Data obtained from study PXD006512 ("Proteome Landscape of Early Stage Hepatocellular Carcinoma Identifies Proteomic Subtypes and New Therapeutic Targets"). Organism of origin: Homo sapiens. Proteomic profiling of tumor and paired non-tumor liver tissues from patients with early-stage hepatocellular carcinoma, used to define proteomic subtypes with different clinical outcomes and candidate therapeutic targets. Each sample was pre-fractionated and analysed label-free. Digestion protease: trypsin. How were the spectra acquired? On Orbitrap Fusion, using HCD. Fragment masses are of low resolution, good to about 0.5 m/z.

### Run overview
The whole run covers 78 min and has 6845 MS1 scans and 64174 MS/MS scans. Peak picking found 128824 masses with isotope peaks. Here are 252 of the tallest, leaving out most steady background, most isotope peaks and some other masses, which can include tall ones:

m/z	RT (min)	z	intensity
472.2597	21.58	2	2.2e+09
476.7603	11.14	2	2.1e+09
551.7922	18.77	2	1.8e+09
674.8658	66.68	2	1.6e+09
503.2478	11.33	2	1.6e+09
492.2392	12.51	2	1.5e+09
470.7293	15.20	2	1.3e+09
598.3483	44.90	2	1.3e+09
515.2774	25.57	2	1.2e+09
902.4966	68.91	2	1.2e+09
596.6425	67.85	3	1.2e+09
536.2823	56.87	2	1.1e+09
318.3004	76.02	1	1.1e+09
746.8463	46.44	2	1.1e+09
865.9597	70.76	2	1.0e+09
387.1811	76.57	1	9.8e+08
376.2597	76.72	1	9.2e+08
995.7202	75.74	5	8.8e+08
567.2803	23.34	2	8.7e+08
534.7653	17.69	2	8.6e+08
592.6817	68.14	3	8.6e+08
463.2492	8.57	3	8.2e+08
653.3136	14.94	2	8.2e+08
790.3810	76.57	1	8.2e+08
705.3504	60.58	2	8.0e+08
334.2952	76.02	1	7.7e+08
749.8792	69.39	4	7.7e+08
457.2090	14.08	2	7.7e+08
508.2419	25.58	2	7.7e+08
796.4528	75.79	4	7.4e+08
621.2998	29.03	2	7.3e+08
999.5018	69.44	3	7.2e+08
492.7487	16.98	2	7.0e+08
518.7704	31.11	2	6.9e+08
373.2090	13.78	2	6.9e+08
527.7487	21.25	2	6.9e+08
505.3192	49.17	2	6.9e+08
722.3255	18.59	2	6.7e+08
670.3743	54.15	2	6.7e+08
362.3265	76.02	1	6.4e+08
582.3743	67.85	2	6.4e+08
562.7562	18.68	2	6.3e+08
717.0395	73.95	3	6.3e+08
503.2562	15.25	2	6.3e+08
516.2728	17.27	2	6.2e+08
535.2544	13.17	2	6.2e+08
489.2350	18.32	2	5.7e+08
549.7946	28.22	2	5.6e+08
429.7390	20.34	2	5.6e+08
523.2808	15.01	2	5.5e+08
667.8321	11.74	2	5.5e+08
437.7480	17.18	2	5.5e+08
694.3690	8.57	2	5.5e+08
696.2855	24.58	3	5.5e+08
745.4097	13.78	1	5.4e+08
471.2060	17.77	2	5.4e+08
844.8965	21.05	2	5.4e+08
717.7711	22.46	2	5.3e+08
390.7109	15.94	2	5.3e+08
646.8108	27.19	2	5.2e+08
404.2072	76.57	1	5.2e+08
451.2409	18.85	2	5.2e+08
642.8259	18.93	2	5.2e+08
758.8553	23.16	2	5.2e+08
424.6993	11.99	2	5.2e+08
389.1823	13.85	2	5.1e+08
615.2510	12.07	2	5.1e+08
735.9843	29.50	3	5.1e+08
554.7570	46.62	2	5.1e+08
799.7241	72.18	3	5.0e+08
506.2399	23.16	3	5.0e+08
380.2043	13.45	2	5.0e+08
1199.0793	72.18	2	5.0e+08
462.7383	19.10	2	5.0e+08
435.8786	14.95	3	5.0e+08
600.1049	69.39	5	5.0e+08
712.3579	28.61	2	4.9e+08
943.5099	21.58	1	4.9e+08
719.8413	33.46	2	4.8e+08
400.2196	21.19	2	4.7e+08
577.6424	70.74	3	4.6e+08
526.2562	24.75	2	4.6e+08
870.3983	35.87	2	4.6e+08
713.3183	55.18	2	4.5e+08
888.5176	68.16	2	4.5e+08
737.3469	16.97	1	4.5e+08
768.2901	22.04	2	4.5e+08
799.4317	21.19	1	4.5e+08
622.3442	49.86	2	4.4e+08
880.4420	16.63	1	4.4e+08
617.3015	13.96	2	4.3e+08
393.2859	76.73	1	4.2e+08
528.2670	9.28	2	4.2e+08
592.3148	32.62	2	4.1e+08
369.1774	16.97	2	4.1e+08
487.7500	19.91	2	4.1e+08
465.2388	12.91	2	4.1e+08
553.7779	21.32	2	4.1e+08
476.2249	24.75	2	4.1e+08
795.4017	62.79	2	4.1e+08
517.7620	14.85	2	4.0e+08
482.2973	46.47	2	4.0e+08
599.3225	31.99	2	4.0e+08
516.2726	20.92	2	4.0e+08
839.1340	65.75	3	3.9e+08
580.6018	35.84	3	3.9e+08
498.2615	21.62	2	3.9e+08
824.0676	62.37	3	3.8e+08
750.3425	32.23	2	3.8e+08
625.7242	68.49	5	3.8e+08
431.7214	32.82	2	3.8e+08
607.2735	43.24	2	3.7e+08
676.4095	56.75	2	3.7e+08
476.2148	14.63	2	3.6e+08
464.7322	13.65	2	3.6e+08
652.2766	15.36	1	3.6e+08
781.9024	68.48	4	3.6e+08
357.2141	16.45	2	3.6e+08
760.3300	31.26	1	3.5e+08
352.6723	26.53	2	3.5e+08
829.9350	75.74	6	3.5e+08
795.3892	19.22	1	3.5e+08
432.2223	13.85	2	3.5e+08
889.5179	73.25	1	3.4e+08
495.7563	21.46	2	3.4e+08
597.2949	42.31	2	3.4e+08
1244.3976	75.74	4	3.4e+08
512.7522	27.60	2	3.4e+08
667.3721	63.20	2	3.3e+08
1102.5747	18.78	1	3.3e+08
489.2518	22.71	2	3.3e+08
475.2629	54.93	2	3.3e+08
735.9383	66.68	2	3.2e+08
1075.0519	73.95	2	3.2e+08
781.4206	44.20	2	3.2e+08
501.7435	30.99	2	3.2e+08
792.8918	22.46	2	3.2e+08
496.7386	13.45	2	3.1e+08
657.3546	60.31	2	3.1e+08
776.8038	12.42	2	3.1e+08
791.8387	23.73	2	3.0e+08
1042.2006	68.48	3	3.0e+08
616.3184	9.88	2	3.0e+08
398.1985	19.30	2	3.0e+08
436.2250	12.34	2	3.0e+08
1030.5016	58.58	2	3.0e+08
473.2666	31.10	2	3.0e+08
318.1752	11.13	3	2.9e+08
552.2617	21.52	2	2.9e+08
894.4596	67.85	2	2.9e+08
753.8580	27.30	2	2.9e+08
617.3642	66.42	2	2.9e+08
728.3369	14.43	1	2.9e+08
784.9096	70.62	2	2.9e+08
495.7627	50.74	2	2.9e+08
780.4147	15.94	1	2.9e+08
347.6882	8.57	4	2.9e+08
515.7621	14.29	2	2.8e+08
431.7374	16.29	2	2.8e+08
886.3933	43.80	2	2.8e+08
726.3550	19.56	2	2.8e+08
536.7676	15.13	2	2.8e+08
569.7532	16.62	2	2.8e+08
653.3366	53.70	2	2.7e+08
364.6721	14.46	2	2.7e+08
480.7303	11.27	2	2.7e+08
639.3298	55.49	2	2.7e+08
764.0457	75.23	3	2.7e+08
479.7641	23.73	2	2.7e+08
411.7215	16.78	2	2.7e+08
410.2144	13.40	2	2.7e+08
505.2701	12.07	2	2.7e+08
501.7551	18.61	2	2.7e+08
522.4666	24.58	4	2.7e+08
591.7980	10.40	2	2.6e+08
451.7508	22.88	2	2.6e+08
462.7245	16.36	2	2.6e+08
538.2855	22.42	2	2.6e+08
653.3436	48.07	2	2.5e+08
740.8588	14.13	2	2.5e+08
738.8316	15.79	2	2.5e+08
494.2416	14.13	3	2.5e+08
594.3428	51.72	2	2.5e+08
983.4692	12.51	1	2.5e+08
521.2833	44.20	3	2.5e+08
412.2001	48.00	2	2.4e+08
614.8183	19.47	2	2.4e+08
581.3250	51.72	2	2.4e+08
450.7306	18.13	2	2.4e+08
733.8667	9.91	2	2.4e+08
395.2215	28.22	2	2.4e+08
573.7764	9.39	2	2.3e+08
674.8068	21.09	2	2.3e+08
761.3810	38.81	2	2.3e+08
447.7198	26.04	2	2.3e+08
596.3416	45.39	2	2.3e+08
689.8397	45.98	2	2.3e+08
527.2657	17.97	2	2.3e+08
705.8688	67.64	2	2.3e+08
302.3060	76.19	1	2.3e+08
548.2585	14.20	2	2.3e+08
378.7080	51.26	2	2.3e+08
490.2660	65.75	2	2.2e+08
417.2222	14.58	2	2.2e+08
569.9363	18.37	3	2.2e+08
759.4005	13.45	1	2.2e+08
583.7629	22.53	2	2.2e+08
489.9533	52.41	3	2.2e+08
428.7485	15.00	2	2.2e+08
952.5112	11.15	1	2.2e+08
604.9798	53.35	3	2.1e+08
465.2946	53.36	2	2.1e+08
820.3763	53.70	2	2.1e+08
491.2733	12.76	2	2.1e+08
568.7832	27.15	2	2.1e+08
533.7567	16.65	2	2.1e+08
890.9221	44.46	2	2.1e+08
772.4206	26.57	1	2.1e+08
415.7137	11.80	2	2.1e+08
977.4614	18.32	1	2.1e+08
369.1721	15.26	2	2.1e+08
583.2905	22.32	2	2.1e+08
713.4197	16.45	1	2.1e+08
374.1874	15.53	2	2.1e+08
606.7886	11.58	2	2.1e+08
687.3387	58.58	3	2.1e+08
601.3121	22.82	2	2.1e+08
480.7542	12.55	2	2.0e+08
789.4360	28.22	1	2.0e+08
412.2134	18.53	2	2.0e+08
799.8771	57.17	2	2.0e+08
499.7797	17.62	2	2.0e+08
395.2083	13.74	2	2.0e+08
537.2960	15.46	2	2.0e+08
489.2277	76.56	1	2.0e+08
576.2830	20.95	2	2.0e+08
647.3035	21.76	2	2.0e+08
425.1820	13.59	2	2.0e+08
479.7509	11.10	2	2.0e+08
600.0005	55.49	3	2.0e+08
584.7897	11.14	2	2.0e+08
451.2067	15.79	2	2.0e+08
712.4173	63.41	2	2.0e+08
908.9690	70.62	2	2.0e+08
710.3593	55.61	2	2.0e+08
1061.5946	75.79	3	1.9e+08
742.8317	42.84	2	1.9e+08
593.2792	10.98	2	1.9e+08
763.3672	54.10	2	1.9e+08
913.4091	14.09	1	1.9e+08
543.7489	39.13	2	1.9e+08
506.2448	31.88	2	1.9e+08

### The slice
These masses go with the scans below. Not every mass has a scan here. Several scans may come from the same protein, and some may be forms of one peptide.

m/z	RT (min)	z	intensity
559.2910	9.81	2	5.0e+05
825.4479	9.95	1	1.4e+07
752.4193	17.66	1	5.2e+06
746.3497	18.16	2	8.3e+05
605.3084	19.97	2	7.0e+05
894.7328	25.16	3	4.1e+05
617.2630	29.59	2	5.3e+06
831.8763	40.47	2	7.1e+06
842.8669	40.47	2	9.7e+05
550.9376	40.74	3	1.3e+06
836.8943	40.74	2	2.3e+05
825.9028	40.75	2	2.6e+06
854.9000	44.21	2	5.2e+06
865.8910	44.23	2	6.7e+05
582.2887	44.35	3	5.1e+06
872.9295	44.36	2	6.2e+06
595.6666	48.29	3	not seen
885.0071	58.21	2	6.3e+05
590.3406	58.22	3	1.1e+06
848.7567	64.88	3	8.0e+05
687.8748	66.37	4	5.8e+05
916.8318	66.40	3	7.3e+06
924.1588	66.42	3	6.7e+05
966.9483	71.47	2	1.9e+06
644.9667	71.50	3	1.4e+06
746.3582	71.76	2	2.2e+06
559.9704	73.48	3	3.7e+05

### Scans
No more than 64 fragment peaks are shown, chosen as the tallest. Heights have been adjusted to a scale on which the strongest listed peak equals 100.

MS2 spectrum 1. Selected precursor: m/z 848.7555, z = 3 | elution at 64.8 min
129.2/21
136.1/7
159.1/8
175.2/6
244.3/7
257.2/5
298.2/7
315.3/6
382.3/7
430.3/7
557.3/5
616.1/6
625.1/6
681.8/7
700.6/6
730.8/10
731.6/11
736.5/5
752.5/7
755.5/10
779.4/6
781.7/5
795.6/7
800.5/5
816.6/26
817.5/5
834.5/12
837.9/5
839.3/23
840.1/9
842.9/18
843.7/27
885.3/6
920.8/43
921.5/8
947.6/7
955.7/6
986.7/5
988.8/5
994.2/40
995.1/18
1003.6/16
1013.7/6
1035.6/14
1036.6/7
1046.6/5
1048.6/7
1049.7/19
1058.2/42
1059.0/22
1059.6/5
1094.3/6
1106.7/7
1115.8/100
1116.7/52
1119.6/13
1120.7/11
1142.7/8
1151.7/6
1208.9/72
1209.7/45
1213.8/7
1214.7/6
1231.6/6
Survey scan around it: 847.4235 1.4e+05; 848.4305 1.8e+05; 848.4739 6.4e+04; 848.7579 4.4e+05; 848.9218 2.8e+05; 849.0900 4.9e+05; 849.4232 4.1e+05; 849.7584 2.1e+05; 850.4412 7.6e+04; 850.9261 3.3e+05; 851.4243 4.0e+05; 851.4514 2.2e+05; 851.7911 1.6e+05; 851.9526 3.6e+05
Explained peaks: 175.2 [y1+ +R]; 736.5 [y6+]; 1035.6 [y9+ +PTT]; 625.1 [y11++ +GR]; 730.8 [y13++ +VL]; 839.3 [y15++ +SE]; 920.8 [y16++ +Y]; 994.2 [y17++ +F]; 1058.2 [y18++ +Q]; 1115.8 [y19++ +D]; 1208.9 [y20++ +W]; 315.3 [b2+ +KW]; 430.3 [b3+ +D]; 755.5 [b12++]; 298.2 [b2-NH3+]; 842.9 [p-H2O+++]; 136.1 [imm Y]; 159.1 [imm W]; 1036.6 [y9+ iso1]
Likeliest peptide: KWDQFYSEVLGRPTTLSETMR
ID confidence: near certain
Could also be: n/a

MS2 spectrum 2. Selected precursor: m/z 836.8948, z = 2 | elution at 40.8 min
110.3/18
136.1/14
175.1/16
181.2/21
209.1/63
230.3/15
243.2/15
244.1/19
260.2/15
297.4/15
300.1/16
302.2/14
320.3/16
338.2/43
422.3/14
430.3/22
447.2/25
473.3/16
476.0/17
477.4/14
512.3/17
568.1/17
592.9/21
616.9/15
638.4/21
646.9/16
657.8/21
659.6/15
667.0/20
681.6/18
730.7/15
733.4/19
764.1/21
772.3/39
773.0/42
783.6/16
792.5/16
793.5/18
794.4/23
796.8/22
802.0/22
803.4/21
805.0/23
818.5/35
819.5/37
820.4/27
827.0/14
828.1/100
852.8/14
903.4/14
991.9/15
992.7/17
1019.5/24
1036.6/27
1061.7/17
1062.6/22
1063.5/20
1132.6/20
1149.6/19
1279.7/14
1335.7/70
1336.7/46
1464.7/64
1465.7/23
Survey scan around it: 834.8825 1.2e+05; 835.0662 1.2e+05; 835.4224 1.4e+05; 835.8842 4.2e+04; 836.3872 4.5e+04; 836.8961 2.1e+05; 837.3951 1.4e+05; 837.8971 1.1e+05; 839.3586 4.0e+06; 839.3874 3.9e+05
Explained peaks: 473.3 [y5+]; 1036.6 [y10+]; 1149.6 [y11+ +I]; 1335.7 [y13+ +GE]; 1464.7 [y14+ +E]; 209.1 [b2+ +AH]; 338.2 [b3+ +E]; 903.4 [b8+]; 764.1 [b15++]; 302.2 [y3-NH3+]; 1019.5 [y10-NH3+]; 1132.6 [y11-NH3+]; 320.3 [b3-H2O+]; 181.2 [a2+]; 828.1 [p-H2O++]; 1336.7 [y13+ iso1]; 1465.7 [y14+ iso1]
Likeliest peptide: AHEGEIEDLALGPDGK with a sodium ion in place of a proton (+21.982 Da); the site is not settled
ID confidence: very likely
Could also be: n/a

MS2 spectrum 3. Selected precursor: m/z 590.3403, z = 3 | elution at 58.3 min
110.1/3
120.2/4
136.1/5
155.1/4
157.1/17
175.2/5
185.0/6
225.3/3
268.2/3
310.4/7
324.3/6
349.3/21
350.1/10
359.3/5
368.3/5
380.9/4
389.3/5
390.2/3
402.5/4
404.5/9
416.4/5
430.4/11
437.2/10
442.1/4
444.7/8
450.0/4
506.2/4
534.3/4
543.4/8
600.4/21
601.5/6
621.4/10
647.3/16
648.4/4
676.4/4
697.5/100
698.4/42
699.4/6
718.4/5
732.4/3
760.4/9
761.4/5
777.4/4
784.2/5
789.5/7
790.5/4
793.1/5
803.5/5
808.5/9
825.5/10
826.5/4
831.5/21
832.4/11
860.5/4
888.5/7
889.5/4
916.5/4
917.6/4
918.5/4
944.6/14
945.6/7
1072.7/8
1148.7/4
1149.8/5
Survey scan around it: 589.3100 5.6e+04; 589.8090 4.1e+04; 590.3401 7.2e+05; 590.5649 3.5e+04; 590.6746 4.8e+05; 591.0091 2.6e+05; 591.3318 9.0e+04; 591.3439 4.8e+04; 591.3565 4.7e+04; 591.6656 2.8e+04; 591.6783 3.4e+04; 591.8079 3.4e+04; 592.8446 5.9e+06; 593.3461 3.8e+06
Explained peaks: 175.2 [y1+ +R]; 359.3 [y3+ +AL]; 430.4 [y4+ +A]; 543.4 [y5+ +L]; 600.4 [y6+ +G]; 697.5 [y7+ +P]; 349.3 [y7++]; 825.5 [y8+ +Q]; 1148.7 [y11+ +PLL]; 793.1 [y15++]; 534.3 [b5+]; 621.4 [b6+ +S]; 718.4 [b7+ +P]; 831.5 [b8+ +L]; 416.4 [b8++]; 944.6 [b9+ +L]; 1072.7 [b10+ +Q]; 808.5 [y8-NH3+]; 157.1 [a2+ or y1-H2O+]; 110.1 [imm H]; 601.5 [y6+ iso1]; 698.4 [y7+ iso1]; 826.5 [y8+ iso1]; 832.4 [b8+ iso1]; 945.6 [b9+ iso1]
Likeliest peptide: ALPDHSPLLQPGLAALR
ID confidence: near certain
Could also be: n/a

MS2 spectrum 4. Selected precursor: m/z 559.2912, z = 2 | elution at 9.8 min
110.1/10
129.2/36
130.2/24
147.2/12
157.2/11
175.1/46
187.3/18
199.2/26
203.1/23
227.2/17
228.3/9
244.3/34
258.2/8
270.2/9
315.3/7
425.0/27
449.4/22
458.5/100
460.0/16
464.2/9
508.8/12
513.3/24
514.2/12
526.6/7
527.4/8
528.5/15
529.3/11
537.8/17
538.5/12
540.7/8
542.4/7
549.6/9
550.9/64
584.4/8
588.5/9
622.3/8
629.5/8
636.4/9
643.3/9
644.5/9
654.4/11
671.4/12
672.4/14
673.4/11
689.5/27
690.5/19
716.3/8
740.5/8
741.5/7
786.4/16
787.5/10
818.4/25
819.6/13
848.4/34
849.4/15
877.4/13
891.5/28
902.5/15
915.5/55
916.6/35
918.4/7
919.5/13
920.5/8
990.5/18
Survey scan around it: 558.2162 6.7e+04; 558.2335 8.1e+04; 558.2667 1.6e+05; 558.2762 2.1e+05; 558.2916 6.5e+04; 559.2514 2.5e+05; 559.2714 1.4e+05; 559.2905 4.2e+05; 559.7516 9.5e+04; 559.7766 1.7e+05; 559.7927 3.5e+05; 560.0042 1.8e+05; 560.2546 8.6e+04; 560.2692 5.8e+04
Explained peaks: 147.2 [y1+ +K]; 244.3 [y2+ +P]; 315.3 [y3+ +A]; 588.5 [y6+ +TTA]; 689.5 [y7+ +T]; 818.4 [y8+ +E]; 915.5 [y9+ +P]; 458.5 [y9++]; 508.8 [y10++ +T]; 203.1 [b2+ +TT]; 129.2 [y1-H2O+]; 227.2 [y2-NH3+]; 671.4 [y7-H2O+]; 672.4 [y7-NH3+]; 175.1 [a2+]; 819.6 [y8+ iso1]; 916.6 [y9+ iso1]
Likeliest peptide: TTPETTTAAPK
ID confidence: near certain
Could also be: n/a

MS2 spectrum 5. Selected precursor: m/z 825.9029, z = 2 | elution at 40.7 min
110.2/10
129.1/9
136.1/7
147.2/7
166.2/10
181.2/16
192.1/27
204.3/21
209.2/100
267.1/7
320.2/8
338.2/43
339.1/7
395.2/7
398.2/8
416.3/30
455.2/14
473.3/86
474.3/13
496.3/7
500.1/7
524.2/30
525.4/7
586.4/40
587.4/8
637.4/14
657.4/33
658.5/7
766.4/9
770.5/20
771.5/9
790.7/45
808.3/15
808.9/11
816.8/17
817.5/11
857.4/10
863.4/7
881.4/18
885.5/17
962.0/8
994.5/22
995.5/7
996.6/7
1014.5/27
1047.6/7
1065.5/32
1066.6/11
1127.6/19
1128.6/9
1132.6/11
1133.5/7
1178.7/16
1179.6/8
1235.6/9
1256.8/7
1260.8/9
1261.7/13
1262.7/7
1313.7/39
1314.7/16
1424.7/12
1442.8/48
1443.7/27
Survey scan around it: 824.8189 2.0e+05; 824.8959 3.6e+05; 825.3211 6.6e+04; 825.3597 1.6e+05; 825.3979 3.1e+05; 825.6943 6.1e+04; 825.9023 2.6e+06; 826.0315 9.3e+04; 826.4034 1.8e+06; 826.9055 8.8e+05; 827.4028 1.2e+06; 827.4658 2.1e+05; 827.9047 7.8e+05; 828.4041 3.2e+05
Against scan 2, the neutral mass is about 21.98 Da lighter. Recurring here: scan 2's b2+, b3+ and y5+. Shifted by that mass: that scan's b8+ to 881.4, y10+ to 1014.5, y11+ to 1127.6, y13+ to 1313.7, y14+ to 1442.8.
Explained peaks: 147.2 [y1+ +K]; 204.3 [y2+ +G]; 416.3 [y4+ +PD]; 473.3 [y5+ +G]; 586.4 [y6+ +L]; 657.4 [y7+ +A]; 770.5 [y8+ +L]; 885.5 [y9+ +D]; 1014.5 [y10+ +E]; 1127.6 [y11+ +I]; 1256.8 [y12+ +E]; 1313.7 [y13+ +G]; 1442.8 [y14+ +E]; 790.7 [y15++ +H]; 209.2 [b2+ +AH]; 338.2 [b3+ +E]; 395.2 [b4+ +G]; 524.2 [b5+ +E]; 637.4 [b6+ +I]; 766.4 [b7+ +E]; 881.4 [b8+ +D]; 994.5 [b9+ +L]; 1065.5 [b10+ +A]; 1178.7 [b11+ +L]; 1235.6 [b12+ +G]; 129.1 [y1-H2O+]; 398.2 [y4-H2O+]; 455.2 [y5-H2O+]; 1424.7 [y14-H2O+]; 192.1 [b2-NH3+]; 320.2 [b3-H2O+]; 863.4 [b8-H2O+]; 1047.6 [b10-H2O+]; 181.2 [a2+]; 496.3 [a5+]; 816.8 [p-H2O++]; 110.2 [imm H]; 474.3 [y5+ iso1]; 525.4 [b5+ iso1]; 587.4 [y6+ iso1]; 658.5 [y7+ iso1]; 771.5 [y8+ iso1]; 995.5 [b9+ iso1]; 1066.6 [b10+ iso1]; 1128.6 [y11+ iso1]; 1179.6 [b11+ iso1]; 1443.7 [y14+ iso1]
Likeliest peptide: AHEGEIEDLALGPDGK
ID confidence: near certain
Could also be: n/a

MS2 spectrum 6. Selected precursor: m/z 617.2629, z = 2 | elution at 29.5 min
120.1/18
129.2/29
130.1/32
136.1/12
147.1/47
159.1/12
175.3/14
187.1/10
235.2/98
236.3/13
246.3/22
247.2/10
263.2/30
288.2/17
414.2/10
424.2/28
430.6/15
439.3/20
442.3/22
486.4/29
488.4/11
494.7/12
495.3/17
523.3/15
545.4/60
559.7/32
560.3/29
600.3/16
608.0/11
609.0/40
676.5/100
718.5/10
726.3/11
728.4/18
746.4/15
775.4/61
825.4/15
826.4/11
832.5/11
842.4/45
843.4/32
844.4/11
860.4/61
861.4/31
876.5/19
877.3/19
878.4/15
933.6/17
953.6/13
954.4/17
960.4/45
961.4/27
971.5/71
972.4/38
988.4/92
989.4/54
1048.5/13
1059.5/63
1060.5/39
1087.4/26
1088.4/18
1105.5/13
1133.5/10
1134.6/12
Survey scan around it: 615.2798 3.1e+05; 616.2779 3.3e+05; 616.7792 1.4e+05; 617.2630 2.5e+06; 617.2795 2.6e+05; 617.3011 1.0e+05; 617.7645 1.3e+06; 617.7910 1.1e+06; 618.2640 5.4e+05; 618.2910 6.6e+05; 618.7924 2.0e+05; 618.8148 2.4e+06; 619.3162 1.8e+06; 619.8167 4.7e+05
Explained peaks: 147.1 [y1+ +K]; 246.3 [y2+ +V]; 488.4 [y4+ +NQ]; 971.5 [y8+]; 486.4 [y8++]; 559.7 [y9++ +F]; 263.2 [b2+ +DF]; 414.2 [b3+ +E[+21.9819]]; 746.4 [b6+ +NSM]; 860.4 [b7+ +N]; 988.4 [b8+ +Q]; 1087.4 [b9+ +V]; 129.2 [y1-H2O+]; 130.1 [y1-NH3+]; 954.4 [y8-NH3+]; 728.4 [b6-H2O+]; 235.2 [a2+]; 120.1 [imm F]; 861.4 [b7+ iso1]; 972.4 [y8+ iso1]; 989.4 [b8+ iso1]; 1088.4 [b9+ iso1]
Likeliest peptide: DFENSMNQVK with a sodium ion in place of a proton (+21.982 Da); the site is not settled
ID confidence: very likely
Could also be: n/a

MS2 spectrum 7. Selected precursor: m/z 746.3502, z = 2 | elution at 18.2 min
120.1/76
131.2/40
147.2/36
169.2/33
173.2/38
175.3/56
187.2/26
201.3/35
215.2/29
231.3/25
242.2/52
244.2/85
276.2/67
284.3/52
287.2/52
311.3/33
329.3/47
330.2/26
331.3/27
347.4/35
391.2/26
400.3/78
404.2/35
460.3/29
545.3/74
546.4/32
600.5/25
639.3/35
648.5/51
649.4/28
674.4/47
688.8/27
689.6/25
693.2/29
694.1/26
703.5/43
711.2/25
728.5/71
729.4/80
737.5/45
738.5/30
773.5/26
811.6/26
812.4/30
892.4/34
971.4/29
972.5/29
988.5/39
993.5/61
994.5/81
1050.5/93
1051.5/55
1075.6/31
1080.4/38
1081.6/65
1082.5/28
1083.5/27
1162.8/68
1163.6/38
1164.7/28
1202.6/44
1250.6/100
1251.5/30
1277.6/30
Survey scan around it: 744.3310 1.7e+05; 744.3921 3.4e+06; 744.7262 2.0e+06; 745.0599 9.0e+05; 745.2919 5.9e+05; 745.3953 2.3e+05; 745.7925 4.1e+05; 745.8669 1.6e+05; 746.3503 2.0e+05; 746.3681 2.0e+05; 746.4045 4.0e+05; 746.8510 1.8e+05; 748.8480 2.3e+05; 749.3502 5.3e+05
Explained peaks: 175.3 [y1+ +R]; 391.2 [y3+ +TD]; 545.3 [y5+ +PG]; 674.4 [y6+ +E]; 773.5 [y7+ +V]; 988.5 [y9+ +SQ]; 1075.6 [y10+ +S]; 201.3 [b2+ +SL]; 330.2 [b3+ +E]; 1202.6 [b12+]; 173.2 [a2+]; 737.5 [p-H2O++]; 546.4 [y5+ iso1]
Likeliest peptide: SLESSSQVEPGTDR
ID confidence: near certain
Could also be: n/a

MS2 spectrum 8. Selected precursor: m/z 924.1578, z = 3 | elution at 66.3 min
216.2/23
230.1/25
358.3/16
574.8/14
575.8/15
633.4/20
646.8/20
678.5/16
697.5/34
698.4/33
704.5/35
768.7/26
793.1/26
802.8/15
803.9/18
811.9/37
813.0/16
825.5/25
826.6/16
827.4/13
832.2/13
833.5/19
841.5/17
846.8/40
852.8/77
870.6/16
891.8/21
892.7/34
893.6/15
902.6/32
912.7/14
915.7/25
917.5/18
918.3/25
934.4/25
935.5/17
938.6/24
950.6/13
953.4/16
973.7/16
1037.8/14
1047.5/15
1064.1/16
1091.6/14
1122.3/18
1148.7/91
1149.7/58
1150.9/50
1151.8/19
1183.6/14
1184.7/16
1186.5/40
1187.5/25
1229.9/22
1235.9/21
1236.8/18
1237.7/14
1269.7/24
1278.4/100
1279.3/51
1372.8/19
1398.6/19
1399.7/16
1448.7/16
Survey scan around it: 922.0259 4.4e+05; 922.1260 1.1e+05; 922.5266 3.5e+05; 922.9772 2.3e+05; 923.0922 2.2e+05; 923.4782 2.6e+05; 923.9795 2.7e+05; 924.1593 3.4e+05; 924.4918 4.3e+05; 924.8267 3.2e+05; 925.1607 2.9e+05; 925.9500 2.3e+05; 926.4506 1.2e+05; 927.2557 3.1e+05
Relative to scan 3, the neutral mass is about 1001.45 Da heavier. The peaks in common include scan 3's y7+, y8+ and y11+.
Explained peaks: 697.5 [y7+]; 825.5 [y8+ +Q]; 938.6 [y9+ +L]; 1148.7 [y11+ +PL]; 1235.9 [y12+ +S]; 1372.8 [y13+ +H]; 803.9 [y15++ +PD[+21.9819]]; 953.4 [y18++ +NAL]; 1122.3 [y21++ +PQL]; 1186.5 [y23++ +AG]; 1229.9 [y24++ +S]; 1278.4 [y25++ +P]; 852.8 [y25+++]; 216.2 [b2+ +SQ]; 1398.6 [b14+]; 768.7 [b15++ +H]; 811.9 [b16++ +S]; 973.7 [b19++ +PLL]; 1037.8 [b20++ +Q]; 918.3 [p-H2O+++]; 826.6 [y8+ iso1]; 1149.7 [y11+ iso1]; 1236.8 [y12+ iso1]; 1399.7 [b14+ iso1]
Likeliest peptide: SQPSAGPQLNALPDHSPLLQPGLAALR + a sodium ion in place of a proton (+21.982 Da) (site open)
ID confidence: very likely
Could also be: n/a

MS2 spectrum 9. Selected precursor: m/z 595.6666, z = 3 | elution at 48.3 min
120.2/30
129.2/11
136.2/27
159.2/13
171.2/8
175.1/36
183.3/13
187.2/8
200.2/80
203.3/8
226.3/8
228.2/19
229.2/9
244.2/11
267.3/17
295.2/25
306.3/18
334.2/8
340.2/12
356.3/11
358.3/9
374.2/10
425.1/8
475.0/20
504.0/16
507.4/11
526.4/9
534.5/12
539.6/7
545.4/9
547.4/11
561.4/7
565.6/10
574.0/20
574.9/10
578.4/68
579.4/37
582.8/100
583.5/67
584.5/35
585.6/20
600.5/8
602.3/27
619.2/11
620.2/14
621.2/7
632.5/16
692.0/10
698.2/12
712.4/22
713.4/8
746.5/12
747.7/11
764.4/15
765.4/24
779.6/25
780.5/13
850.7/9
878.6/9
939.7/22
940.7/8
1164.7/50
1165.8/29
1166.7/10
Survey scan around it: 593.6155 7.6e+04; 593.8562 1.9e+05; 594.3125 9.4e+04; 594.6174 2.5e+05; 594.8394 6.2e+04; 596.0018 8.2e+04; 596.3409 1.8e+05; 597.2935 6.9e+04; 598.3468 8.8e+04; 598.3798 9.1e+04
Explained peaks: 175.1 [y1+ +R]; 244.2 [y4++ +ALQ]; 712.4 [y6+ +KP]; 939.7 [y8+ +NI]; 534.5 [y9++ +Q]; 1164.7 [y10+ +P]; 582.8 [y10++]; 632.5 [y11++ +V]; 698.2 [y12++ +M]; 779.6 [y13++ +Y]; 228.2 [b2+ +NI]; 374.2 [b3-NH3+]; 200.2 [a2+]; 136.2 [imm Y]; 713.4 [y6+ iso1]; 940.7 [y8+ iso1]; 1165.8 [y10+ iso1]
Likeliest peptide: NIYMVPQNIKPALQR
ID confidence: near certain
Could also be: n/a

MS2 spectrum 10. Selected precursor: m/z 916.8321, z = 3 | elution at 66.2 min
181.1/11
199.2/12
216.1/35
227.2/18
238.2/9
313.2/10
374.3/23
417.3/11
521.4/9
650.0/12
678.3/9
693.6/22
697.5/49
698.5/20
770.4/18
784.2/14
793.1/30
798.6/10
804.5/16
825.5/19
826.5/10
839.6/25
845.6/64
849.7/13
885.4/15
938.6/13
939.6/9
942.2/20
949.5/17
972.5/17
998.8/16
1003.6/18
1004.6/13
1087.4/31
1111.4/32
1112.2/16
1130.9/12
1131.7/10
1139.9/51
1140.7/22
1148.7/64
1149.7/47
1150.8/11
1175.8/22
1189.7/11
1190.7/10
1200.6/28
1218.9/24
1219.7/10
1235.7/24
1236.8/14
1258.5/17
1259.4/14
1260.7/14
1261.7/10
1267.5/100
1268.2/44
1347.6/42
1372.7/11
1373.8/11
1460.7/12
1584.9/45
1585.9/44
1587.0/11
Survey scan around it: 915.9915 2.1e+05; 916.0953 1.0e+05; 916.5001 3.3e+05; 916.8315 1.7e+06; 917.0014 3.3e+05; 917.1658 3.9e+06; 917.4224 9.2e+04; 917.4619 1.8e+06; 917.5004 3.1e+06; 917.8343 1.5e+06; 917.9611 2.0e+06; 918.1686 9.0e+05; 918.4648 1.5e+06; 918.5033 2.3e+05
Compared with scan 8, the neutral mass is about 21.98 Da lighter. Shared peaks include scan 8's b2+, y7+, y8+, y9+, y11+, y12+ and y13+. Moved by the same mass, divided by the ion's charge: scan 8's y15++ to 793.1, y18++ to 942.2, y21++ to 1111.4, y24++ to 1218.9, y25++ to 1267.5.
Explained peaks: 697.5 [y7+]; 825.5 [y8+ +Q]; 938.6 [y9+ +L]; 1148.7 [y11+ +PL]; 1235.7 [y12+ +S]; 1372.7 [y13+ +H]; 1584.9 [y15+ +PD]; 793.1 [y15++]; 885.4 [y17++ +AL]; 942.2 [y18++ +N]; 998.8 [y19++ +L]; 1111.4 [y21++ +PQ]; 1139.9 [y22++ +G]; 1218.9 [y24++ +SA]; 1267.5 [y25++ +P]; 845.6 [y25+++]; 216.1 [b2+ +SQ]; 313.2 [b3+ +P]; 199.2 [b2-NH3+]; 849.7 [y16++ or b17++]; 698.5 [y7+ iso1]; 826.5 [y8+ iso1]; 939.6 [y9+ iso1]; 1149.7 [y11+ iso1]; 1236.8 [y12+ iso1]; 1373.8 [y13+ iso1]; 1585.9 [y15+ iso1]
Likeliest peptide: SQPSAGPQLNALPDHSPLLQPGLAALR
ID confidence: near certain
Could also be: n/a

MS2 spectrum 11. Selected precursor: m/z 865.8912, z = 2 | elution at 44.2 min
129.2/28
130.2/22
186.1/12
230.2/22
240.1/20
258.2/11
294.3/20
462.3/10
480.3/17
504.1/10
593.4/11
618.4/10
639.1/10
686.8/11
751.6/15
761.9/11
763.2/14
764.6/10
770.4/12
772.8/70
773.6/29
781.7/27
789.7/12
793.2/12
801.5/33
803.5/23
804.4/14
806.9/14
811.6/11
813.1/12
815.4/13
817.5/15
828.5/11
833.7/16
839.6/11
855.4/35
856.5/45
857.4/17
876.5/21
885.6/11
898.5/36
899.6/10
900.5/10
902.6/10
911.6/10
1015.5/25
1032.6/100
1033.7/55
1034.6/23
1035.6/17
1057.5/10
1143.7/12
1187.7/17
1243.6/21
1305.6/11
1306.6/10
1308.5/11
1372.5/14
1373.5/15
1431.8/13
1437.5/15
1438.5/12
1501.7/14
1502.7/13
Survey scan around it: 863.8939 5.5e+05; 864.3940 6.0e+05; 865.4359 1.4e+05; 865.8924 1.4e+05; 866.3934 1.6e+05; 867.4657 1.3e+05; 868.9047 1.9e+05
Explained peaks: 294.3 [y2+ +FK]; 480.3 [y4+ +GE]; 593.4 [y5+ +I]; 876.5 [y8+ +PSV]; 1243.6 [y11+ +TE[+21.9819]D]; 686.8 [y12++ +E]; 1501.7 [y13+ +E]; 751.6 [y13++]; 815.4 [y14++ +Q]; 230.2 [b2+ +TQ]; 855.4 [b7+]; 1308.5 [b12+]; 1437.5 [b13+ +E]; 129.2 [y1-H2O+]; 462.3 [y4-H2O+]; 856.5 [p-H2O++]; 1438.5 [b13+ iso1]; 1502.7 [y13+ iso1]
Likeliest peptide: TQEETEDPSVIGEFK plus a sodium ion in place of a proton (+21.982 Da), site not determined
ID confidence: very likely
Could also be: n/a

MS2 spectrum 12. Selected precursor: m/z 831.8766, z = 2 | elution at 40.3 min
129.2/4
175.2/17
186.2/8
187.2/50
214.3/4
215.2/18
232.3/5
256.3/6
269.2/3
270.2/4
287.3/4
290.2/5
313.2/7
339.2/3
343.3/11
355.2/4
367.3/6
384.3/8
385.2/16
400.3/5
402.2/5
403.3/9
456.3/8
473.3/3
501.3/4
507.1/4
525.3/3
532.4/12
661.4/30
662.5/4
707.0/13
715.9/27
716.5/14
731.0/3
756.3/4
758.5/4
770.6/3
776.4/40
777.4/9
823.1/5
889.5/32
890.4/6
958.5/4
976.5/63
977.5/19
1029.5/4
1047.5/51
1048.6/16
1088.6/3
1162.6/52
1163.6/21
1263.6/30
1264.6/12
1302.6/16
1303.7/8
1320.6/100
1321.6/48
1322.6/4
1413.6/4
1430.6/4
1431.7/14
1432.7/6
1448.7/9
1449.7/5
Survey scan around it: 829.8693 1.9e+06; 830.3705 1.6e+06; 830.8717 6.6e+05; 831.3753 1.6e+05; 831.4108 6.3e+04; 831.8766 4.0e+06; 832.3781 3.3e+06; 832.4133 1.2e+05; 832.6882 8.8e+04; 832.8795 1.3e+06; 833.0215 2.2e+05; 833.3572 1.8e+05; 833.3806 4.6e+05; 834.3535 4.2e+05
Explained peaks: 175.2 [y1+ +R]; 290.2 [y2+ +D]; 403.3 [y3+ +L]; 532.4 [y4+ +E]; 661.4 [y5+ +E]; 776.4 [y6+ +D]; 889.5 [y7+ +L]; 976.5 [y8+ +S]; 1047.5 [y9+ +A]; 1162.6 [y10+ +D]; 1263.6 [y11+ +T]; 1320.6 [y12+ +G]; 1448.7 [y13+ +Q]; 215.2 [b2+ +DV]; 343.3 [b3+ +Q]; 400.3 [b4+ +G]; 501.3 [b5+ +T]; 385.2 [y3-H2O+]; 758.5 [y6-H2O+]; 958.5 [y8-H2O+]; 1029.5 [y9-H2O+]; 1302.6 [y12-H2O+]; 1431.7 [y13-NH3+]; 715.9 [y13-H2O++]; 756.3 [b8-H2O+]; 187.2 [a2+]; 473.3 [a5+]; 823.1 [p-H2O++]; 662.5 [y5+ iso1]; 777.4 [y6+ iso1]; 890.4 [y7+ iso1]; 977.5 [y8+ iso1]; 1048.6 [y9+ iso1]; 1163.6 [y10+ iso1]; 1264.6 [y11+ iso1]; 1303.7 [y12-H2O+ iso1]; 1321.6 [y12+ iso1]; 1432.7 [y13-NH3+ iso1]; 1449.7 [y13+ iso1]
Likeliest peptide: DVQGTDASLDEELDR
ID confidence: near certain
Could also be: n/a

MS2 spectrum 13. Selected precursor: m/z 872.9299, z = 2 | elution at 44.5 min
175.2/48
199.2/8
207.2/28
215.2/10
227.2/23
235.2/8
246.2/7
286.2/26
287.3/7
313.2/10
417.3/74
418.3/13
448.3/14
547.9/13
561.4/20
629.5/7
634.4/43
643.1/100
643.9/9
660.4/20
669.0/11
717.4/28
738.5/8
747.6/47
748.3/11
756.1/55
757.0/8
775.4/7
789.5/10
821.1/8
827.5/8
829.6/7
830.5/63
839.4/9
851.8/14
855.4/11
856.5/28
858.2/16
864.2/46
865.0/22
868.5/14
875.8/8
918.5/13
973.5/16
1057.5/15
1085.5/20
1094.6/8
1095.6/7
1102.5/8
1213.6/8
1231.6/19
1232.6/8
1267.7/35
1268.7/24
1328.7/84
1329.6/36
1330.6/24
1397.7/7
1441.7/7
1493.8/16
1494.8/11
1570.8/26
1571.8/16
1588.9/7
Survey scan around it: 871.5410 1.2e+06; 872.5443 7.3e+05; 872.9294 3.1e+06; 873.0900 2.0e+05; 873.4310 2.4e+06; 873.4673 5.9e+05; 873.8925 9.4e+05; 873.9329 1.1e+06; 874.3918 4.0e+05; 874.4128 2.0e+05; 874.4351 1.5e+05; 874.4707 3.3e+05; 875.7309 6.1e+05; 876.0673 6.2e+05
Explained peaks: 175.2 [y1+ +R]; 417.3 [y3+ +LE]; 660.4 [y5+ +QD]; 789.5 [y6+ +E]; 918.5 [y7+ +E]; 643.1 [y10++ +PLR]; 756.1 [y12++ +PE]; 829.6 [y13++ +F]; 235.2 [b2+ +SF]; 827.5 [b7+]; 1085.5 [b9+ +EE]; 1213.6 [b10+ +Q]; 1328.7 [b11+ +D]; 1441.7 [b12+ +L]; 1570.8 [b13+ +E]; 286.2 [y2-H2O+]; 1057.5 [y8-NH3+]; 1267.7 [y10-NH3+]; 1493.8 [y12-NH3+]; 207.2 [a2+]; 864.2 [p-H2O++]; 418.3 [y3+ iso1]; 1268.7 [y10-NH3+ iso1]; 1329.6 [b11+ iso1]; 1494.8 [y12-NH3+ iso1]; 1571.8 [b13+ iso1]
Likeliest peptide: SFPEPLREEQDLER
ID confidence: near certain
Could also be: n/a

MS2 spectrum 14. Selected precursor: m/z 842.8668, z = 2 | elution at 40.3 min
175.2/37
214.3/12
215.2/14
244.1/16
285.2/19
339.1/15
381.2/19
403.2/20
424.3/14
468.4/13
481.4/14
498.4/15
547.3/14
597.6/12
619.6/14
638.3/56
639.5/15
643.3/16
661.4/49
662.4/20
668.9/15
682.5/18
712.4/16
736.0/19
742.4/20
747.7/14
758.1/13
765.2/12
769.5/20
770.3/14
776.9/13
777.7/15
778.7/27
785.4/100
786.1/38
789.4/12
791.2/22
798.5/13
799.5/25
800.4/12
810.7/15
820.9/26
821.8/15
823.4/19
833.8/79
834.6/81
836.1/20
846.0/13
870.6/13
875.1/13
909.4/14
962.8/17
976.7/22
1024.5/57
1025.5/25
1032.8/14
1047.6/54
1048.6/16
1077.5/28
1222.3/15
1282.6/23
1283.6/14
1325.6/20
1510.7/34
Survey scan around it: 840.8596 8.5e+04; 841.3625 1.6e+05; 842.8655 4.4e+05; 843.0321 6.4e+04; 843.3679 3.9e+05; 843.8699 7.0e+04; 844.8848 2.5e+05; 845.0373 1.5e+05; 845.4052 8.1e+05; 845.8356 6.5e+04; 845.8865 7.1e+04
Against scan 12, the neutral mass is about 21.98 Da heavier. Shared peaks include that scan's b2+, y1+, y3+, y5+ and y9+.
Explained peaks: 175.2 [y1+ +R]; 403.2 [y3+ +LD]; 661.4 [y5+ +EE]; 1047.6 [y9+]; 736.0 [y13++]; 785.4 [y14++ +V]; 215.2 [b2+ +DV]; 638.3 [b6+]; 909.4 [b9+ +ASL]; 1024.5 [b10+ +D]; 1282.6 [b12+ +EE]; 1510.7 [b14+ +LD]; 1325.6 [y12-NH3+]; 643.3 [y11++ or y5-H2O+]; 833.8 [p-H2O++]; 662.4 [y5+ iso1]; 1025.5 [b10+ iso1]; 1048.6 [y9+ iso1]; 1283.6 [b12+ iso1]
Likeliest peptide: DVQGTDASLDEELDR plus a sodium ion in place of a proton (+21.982 Da), site not determined
ID confidence: very likely
Could also be: n/a

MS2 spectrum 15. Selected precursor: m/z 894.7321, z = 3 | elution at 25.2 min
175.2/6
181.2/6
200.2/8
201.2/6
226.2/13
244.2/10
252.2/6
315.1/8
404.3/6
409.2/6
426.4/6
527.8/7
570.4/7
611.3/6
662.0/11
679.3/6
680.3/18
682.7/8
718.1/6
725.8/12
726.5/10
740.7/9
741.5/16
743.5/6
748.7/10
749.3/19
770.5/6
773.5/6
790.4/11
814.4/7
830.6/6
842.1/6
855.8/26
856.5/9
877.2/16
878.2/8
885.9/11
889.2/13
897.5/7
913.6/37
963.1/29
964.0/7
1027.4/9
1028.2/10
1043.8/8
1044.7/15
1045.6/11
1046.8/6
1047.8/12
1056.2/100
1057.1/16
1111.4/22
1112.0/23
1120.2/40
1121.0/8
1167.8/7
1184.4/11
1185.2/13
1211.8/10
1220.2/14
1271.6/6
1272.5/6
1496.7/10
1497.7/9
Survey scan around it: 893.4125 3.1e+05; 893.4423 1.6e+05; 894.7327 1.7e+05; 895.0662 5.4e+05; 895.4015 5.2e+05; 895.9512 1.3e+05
Explained peaks: 175.2 [y1+ +R]; 570.4 [y5+]; 770.5 [y7+ +AE]; 682.7 [y12++]; 725.8 [y13++ +S]; 855.8 [y15++ +ME]; 913.6 [y16++ +D]; 963.1 [y17++ +V]; 1027.4 [y18++ +E]; 1056.2 [y19++ +G]; 1120.2 [y20++ +Q]; 1184.4 [y21++ +E]; 1220.2 [y22++ +A]; 244.2 [b2+ +EN]; 315.1 [b3+ +A]; 662.0 [b18+++]; 226.2 [b2-H2O+]; 611.3 [b6-H2O+]; 790.4 [y14++ or y21+++]
Likeliest peptide: ENAEQGEVDMESHRNAN[+0.9840]AEPAVQR
ID confidence: likely
Could also be: ENAEQGEVDMESHRN[+0.9840]ANAEPAVQR [long shot]
The peaks do not settle the modification site.

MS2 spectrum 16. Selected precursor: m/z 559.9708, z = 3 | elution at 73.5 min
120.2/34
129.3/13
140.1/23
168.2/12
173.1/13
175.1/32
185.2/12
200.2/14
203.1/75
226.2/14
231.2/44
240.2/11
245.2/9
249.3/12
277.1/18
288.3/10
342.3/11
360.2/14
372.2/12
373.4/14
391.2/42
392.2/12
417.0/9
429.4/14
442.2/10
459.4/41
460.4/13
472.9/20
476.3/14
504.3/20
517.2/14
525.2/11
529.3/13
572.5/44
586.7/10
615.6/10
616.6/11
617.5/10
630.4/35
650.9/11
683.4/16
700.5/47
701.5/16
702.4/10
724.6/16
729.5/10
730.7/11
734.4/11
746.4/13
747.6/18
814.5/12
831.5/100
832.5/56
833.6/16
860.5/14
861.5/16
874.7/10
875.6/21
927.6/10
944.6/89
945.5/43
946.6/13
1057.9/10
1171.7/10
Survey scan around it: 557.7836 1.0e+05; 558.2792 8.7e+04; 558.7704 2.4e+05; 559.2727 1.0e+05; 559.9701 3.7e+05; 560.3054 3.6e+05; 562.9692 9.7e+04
Explained peaks: 175.1 [y1+ +R]; 459.4 [y3+ +VK[+57.0215]]; 572.5 [y4+ +L]; 700.5 [y5+ +Q]; 831.5 [y6+ +M]; 944.6 [y7+ +I]; 472.9 [y7++]; 529.3 [y8++ +I]; 1171.7 [y9+ +N]; 586.7 [y9++]; 391.2 [y9+++]; 724.6 [y11++ +FE]; 231.2 [b2+ +TE]; 734.4 [b6+]; 342.3 [y2-H2O+]; 683.4 [y5-NH3+]; 203.1 [a2+]; 360.2 [y2+ or b3-H2O+]; 650.9 [y10++ or b11-H2O++]; 120.2 [imm F]; 460.4 [y3+ iso1]; 701.5 [y5+ iso1]; 832.5 [y6+ iso1]; 945.5 [y7+ iso1]
Likeliest peptide: TEFENIIMQLVK[+57.0215]R
ID confidence: likely
Could also be: n/a

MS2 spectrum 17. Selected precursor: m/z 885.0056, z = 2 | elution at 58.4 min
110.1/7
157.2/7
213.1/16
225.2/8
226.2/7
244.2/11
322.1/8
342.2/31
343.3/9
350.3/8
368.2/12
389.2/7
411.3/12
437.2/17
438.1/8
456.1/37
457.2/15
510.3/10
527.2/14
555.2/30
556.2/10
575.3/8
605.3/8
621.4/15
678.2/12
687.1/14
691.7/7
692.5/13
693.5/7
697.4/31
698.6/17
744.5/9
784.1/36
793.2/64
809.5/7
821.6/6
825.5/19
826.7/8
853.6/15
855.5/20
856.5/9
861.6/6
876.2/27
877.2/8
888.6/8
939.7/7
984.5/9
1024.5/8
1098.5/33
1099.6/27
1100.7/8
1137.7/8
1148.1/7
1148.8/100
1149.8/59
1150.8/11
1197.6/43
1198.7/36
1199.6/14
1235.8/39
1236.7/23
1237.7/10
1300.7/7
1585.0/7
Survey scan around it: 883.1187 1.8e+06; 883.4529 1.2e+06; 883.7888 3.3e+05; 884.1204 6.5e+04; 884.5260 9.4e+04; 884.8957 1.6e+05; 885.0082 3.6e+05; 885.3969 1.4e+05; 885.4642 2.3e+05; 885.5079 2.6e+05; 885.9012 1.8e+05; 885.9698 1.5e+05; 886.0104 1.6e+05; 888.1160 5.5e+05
The same neutral mass as scan 3, at another charge and at about the same time. The peaks in common include that scan's b6+, y7+, y8+, y11+ and y15++.
Explained peaks: 697.4 [y7+]; 825.5 [y8+ +Q]; 1148.8 [y11+ +PLL]; 1235.8 [y12+ +S]; 687.1 [y13++ +H]; 744.5 [y14++ +D]; 1585.0 [y15+ +P]; 793.2 [y15++]; 621.4 [b6+]; 678.2 [y13-H2O++]; 784.1 [y15-H2O++]; 876.2 [p-H2O++]; 110.1 [imm H]; 698.6 [y7+ iso1]; 826.7 [y8+ iso1]; 1149.8 [y11+ iso1]; 1236.7 [y12+ iso1]
Likeliest peptide: ALPDHSPLLQPGLAALR
ID confidence: likely
Could also be: n/a

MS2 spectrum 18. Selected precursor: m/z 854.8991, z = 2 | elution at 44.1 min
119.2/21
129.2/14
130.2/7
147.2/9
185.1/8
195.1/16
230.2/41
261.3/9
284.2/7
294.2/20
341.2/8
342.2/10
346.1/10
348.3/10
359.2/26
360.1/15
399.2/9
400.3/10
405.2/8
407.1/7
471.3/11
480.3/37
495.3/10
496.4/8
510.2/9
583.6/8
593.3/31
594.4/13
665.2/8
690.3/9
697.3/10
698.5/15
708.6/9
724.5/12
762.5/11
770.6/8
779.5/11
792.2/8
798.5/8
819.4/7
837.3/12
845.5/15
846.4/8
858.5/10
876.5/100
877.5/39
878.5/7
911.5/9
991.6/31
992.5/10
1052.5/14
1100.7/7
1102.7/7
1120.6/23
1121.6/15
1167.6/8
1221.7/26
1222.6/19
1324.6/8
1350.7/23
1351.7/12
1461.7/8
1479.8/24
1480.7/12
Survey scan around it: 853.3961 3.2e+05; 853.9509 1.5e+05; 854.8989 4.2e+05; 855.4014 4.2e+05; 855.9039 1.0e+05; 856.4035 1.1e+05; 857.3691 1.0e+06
Compared with scan 11, the neutral mass is about 21.98 Da lighter. Recurring here: scan 11's b2+, y2+, y4+, y5+ and y8+. Shifted by that mass: scan 11's y11+ to 1221.7, y13+ to 1479.8.
Explained peaks: 147.2 [y1+ +K]; 294.2 [y2+ +F]; 480.3 [y4+ +GE]; 593.3 [y5+ +I]; 779.5 [y7+ +SV]; 876.5 [y8+ +P]; 991.6 [y9+ +D]; 1120.6 [y10+ +E]; 1221.7 [y11+ +T]; 1350.7 [y12+ +E]; 1479.8 [y13+ +E]; 230.2 [b2+ +TQ]; 359.2 [b3+ +E]; 129.2 [y1-H2O+]; 405.2 [y3-H2O+]; 762.5 [y7-NH3+]; 858.5 [y8-H2O+]; 1102.7 [y10-H2O+]; 1461.7 [y13-H2O+]; 341.2 [b3-H2O+]; 342.2 [b3-NH3+]; 471.3 [b4-NH3+]; 594.4 [y5+ iso1]; 877.5 [y8+ iso1]; 992.5 [y9+ iso1]; 1121.6 [y10+ iso1]; 1222.6 [y11+ iso1]; 1351.7 [y12+ iso1]; 1480.7 [y13+ iso1]
Likeliest peptide: TQEETEDPSVIGEFK
ID confidence: near certain
Could also be: n/a

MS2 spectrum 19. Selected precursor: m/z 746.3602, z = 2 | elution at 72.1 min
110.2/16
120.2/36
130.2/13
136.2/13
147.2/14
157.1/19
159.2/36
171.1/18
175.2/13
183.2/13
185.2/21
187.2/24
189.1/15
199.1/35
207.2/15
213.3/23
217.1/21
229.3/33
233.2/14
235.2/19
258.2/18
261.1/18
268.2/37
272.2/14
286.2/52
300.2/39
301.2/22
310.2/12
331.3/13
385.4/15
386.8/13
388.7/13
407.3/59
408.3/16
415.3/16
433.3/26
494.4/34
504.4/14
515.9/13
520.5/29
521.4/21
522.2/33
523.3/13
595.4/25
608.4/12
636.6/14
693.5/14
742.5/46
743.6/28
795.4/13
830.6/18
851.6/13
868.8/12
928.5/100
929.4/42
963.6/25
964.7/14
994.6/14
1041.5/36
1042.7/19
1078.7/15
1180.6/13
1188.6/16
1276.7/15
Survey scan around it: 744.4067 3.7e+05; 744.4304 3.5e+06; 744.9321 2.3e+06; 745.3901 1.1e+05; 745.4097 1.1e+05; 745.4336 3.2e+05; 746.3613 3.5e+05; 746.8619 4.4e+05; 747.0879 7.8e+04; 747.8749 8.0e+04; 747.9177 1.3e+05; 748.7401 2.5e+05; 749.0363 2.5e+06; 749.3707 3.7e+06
Explained peaks: 147.2 [y1+ +K]; 310.2 [y2+ +Y]; 407.3 [y3+ +P]; 494.4 [y4+ +S]; 595.4 [y5+ +T]; 742.5 [y6+ +F]; 928.5 [y7+ +W]; 1041.5 [y8+ +L]; 1188.6 [y9+ +F]; 217.1 [b2+ +DT]; 130.2 [y1-NH3+]; 199.1 [b2-H2O+]; 286.2 [b3-H2O+]; 433.3 [b4-H2O+]; 189.1 [a2+]; 120.2 [imm F]; 136.2 [imm Y]; 159.2 [imm W]; 408.3 [y3+ iso1]; 743.6 [y6+ iso1]; 929.4 [y7+ iso1]; 1042.7 [y8+ iso1]
Likeliest peptide: DTSFLWFTSPYK
ID confidence: near certain
Could also be: n/a

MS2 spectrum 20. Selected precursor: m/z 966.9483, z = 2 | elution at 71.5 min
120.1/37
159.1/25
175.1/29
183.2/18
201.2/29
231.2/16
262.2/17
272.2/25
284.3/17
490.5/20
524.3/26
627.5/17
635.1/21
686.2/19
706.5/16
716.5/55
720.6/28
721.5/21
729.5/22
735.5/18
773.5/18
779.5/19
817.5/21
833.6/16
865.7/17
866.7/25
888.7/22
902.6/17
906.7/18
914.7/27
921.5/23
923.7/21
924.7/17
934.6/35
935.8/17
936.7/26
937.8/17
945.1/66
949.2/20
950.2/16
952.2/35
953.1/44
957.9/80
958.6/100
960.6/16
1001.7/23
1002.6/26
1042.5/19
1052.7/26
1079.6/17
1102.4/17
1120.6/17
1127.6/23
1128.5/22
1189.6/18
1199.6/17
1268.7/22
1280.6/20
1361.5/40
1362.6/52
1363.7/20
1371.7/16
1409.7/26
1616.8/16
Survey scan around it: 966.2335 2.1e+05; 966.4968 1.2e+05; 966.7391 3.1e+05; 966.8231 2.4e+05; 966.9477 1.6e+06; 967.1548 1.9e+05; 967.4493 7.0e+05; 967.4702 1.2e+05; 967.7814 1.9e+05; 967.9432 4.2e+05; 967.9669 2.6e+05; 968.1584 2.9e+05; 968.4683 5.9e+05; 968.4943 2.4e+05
Explained peaks: 175.1 [y1+ +R]; 262.2 [y2+ +S]; 735.5 [y6+]; 1120.6 [y10+]; 1280.6 [y11+ +C[+57.0215]]; 1409.7 [y12+ +E]; 524.3 [b4+]; 1001.7 [y9-H2O+]; 1002.6 [y9-NH3+]; 1616.8 [y14-NH3+]; 635.1 [b5-H2O+]; 272.2 [a2+]; 817.5 [y7-NH3+ or y14++]; 957.9 [p-H2O++]; 120.1 [imm F]
Likeliest peptide: WLSDEC[+57.0215]TNAVVNFLSR, carrying a sodium ion in place of a proton (+21.982 Da) at an undetermined site
ID confidence: very likely
Could also be: n/a

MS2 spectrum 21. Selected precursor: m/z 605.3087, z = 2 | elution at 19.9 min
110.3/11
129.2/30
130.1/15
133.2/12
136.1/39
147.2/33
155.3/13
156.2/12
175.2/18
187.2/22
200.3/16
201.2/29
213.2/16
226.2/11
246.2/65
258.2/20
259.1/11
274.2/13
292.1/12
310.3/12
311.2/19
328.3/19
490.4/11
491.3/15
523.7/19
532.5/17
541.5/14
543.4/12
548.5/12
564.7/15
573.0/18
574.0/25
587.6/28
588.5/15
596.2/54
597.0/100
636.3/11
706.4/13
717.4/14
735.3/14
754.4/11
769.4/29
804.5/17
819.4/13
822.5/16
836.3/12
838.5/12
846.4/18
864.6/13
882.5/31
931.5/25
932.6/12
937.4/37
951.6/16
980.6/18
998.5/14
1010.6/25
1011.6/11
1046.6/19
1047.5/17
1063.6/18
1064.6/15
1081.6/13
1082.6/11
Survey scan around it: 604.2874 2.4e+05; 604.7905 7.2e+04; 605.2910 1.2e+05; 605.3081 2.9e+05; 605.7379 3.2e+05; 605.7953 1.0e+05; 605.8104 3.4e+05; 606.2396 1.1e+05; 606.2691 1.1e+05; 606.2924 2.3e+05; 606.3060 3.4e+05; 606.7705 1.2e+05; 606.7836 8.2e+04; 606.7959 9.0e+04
Explained peaks: 147.2 [y1+ +K]; 769.4 [y7+]; 882.5 [y8+ +I]; 1010.6 [y9+ +Q]; 1081.6 [y10+ +A]; 541.5 [y10++]; 200.3 [b2+ +QA]; 328.3 [b3+ +Q]; 1063.6 [b10+]; 129.2 [y1-H2O+]; 258.2 [y2-H2O+]; 311.2 [b3-NH3+]; 846.4 [b8-NH3+]; 1046.6 [b10-NH3+]; 596.2 [p-H2O++]; 1011.6 [y9+ iso1]; 1064.6 [b10+ iso1]; 1082.6 [y10+ iso1]
Likeliest peptide: QAQILASEAEK with a sodium ion in place of a proton (+21.982 Da); the site is not settled
ID confidence: very likely
Could also be: n/a

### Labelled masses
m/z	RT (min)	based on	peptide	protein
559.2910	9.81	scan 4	TTPETTTAAPK	PRG4
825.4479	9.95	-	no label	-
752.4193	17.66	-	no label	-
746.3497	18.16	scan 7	SLESSSQVEPGTDR	ECI2
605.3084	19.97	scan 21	QAQILASEAEK with a sodium ion in place of a proton (+21.982 Da) (unlocalised)	STOML2
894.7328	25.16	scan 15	ENAEQGEVDMESHRNAN[+0.9840]AEPAVQR (site uncertain)	CD99
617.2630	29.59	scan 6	DFENSMNQVK + a sodium ion in place of a proton (+21.982 Da) (site open)	ECI2
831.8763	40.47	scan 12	DVQGTDASLDEELDR	STOML2
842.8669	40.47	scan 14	DVQGTDASLDEELDR plus a sodium ion in place of a proton (+21.982 Da), site not determined	STOML2
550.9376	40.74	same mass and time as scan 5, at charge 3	AHEGEIEDLALGPDGK	PREB
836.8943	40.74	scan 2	AHEGEIEDLALGPDGK with a sodium ion in place of a proton (+21.982 Da); the site is not settled	PREB
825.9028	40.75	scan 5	AHEGEIEDLALGPDGK	PREB
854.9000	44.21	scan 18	TQEETEDPSVIGEFK	DYSF
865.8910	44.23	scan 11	TQEETEDPSVIGEFK, carrying a sodium ion in place of a proton (+21.982 Da) at an undetermined site	DYSF
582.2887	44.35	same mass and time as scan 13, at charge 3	SFPEPLREEQDLER	UROD
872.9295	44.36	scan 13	SFPEPLREEQDLER	UROD
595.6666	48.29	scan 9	NIYMVPQNIKPALQR	DYSF
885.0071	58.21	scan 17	ALPDHSPLLQPGLAALR (uncertain)	TTPA, if the peptide is right
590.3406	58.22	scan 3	ALPDHSPLLQPGLAALR	TTPA
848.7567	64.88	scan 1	KWDQFYSEVLGRPTTLSETMR	UGT2B10
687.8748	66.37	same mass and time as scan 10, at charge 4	SQPSAGPQLNALPDHSPLLQPGLAALR	TTPA
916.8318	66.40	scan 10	SQPSAGPQLNALPDHSPLLQPGLAALR	TTPA
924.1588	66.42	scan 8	SQPSAGPQLNALPDHSPLLQPGLAALR with a sodium ion in place of a proton (+21.982 Da) (unlocalised)	TTPA
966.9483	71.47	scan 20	WLSDEC[+57.0215]TNAVVNFLSR plus a sodium ion in place of a proton (+21.982 Da), site not determined	ECI2
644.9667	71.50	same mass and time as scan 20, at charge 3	WLSDEC[+57.0215]TNAVVNFLSR, carrying a sodium ion in place of a proton (+21.982 Da) at an undetermined site	ECI2
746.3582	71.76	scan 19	DTSFLWFTSPYK	DYSF
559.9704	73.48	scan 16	TEFENIIMQLVK[+57.0215]R (uncertain)	UGT2B10, if the peptide is right

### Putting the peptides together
- Scans 3, 8 and 10: 2 peptides of Alpha-tocopherol transfer protein (TTPA, P49638). These scans cover residues 6-32 of its 278 residues. Scan 17 may belong here too.
- Scans 6, 7 and 20: 3 peptides of Enoyl-CoA delta isomerase 2 (ECI2, O75521). These scans cover residues 42-51, 121-134 and 375-390 of its 394 residues.
- Scans 9, 11, 18 and 19: 3 peptides of Dysferlin (DYSF, O75923). These scans cover residues 1317-1331, 1532-1546 and 2022-2033 of its 2080 residues.
- Scans 12, 14 and 21: 2 peptides of Stomatin-like protein 2, mitochondrial (STOML2, Q9UJZ1). These scans cover residues 223-233 and 338-352 of its 356 residues.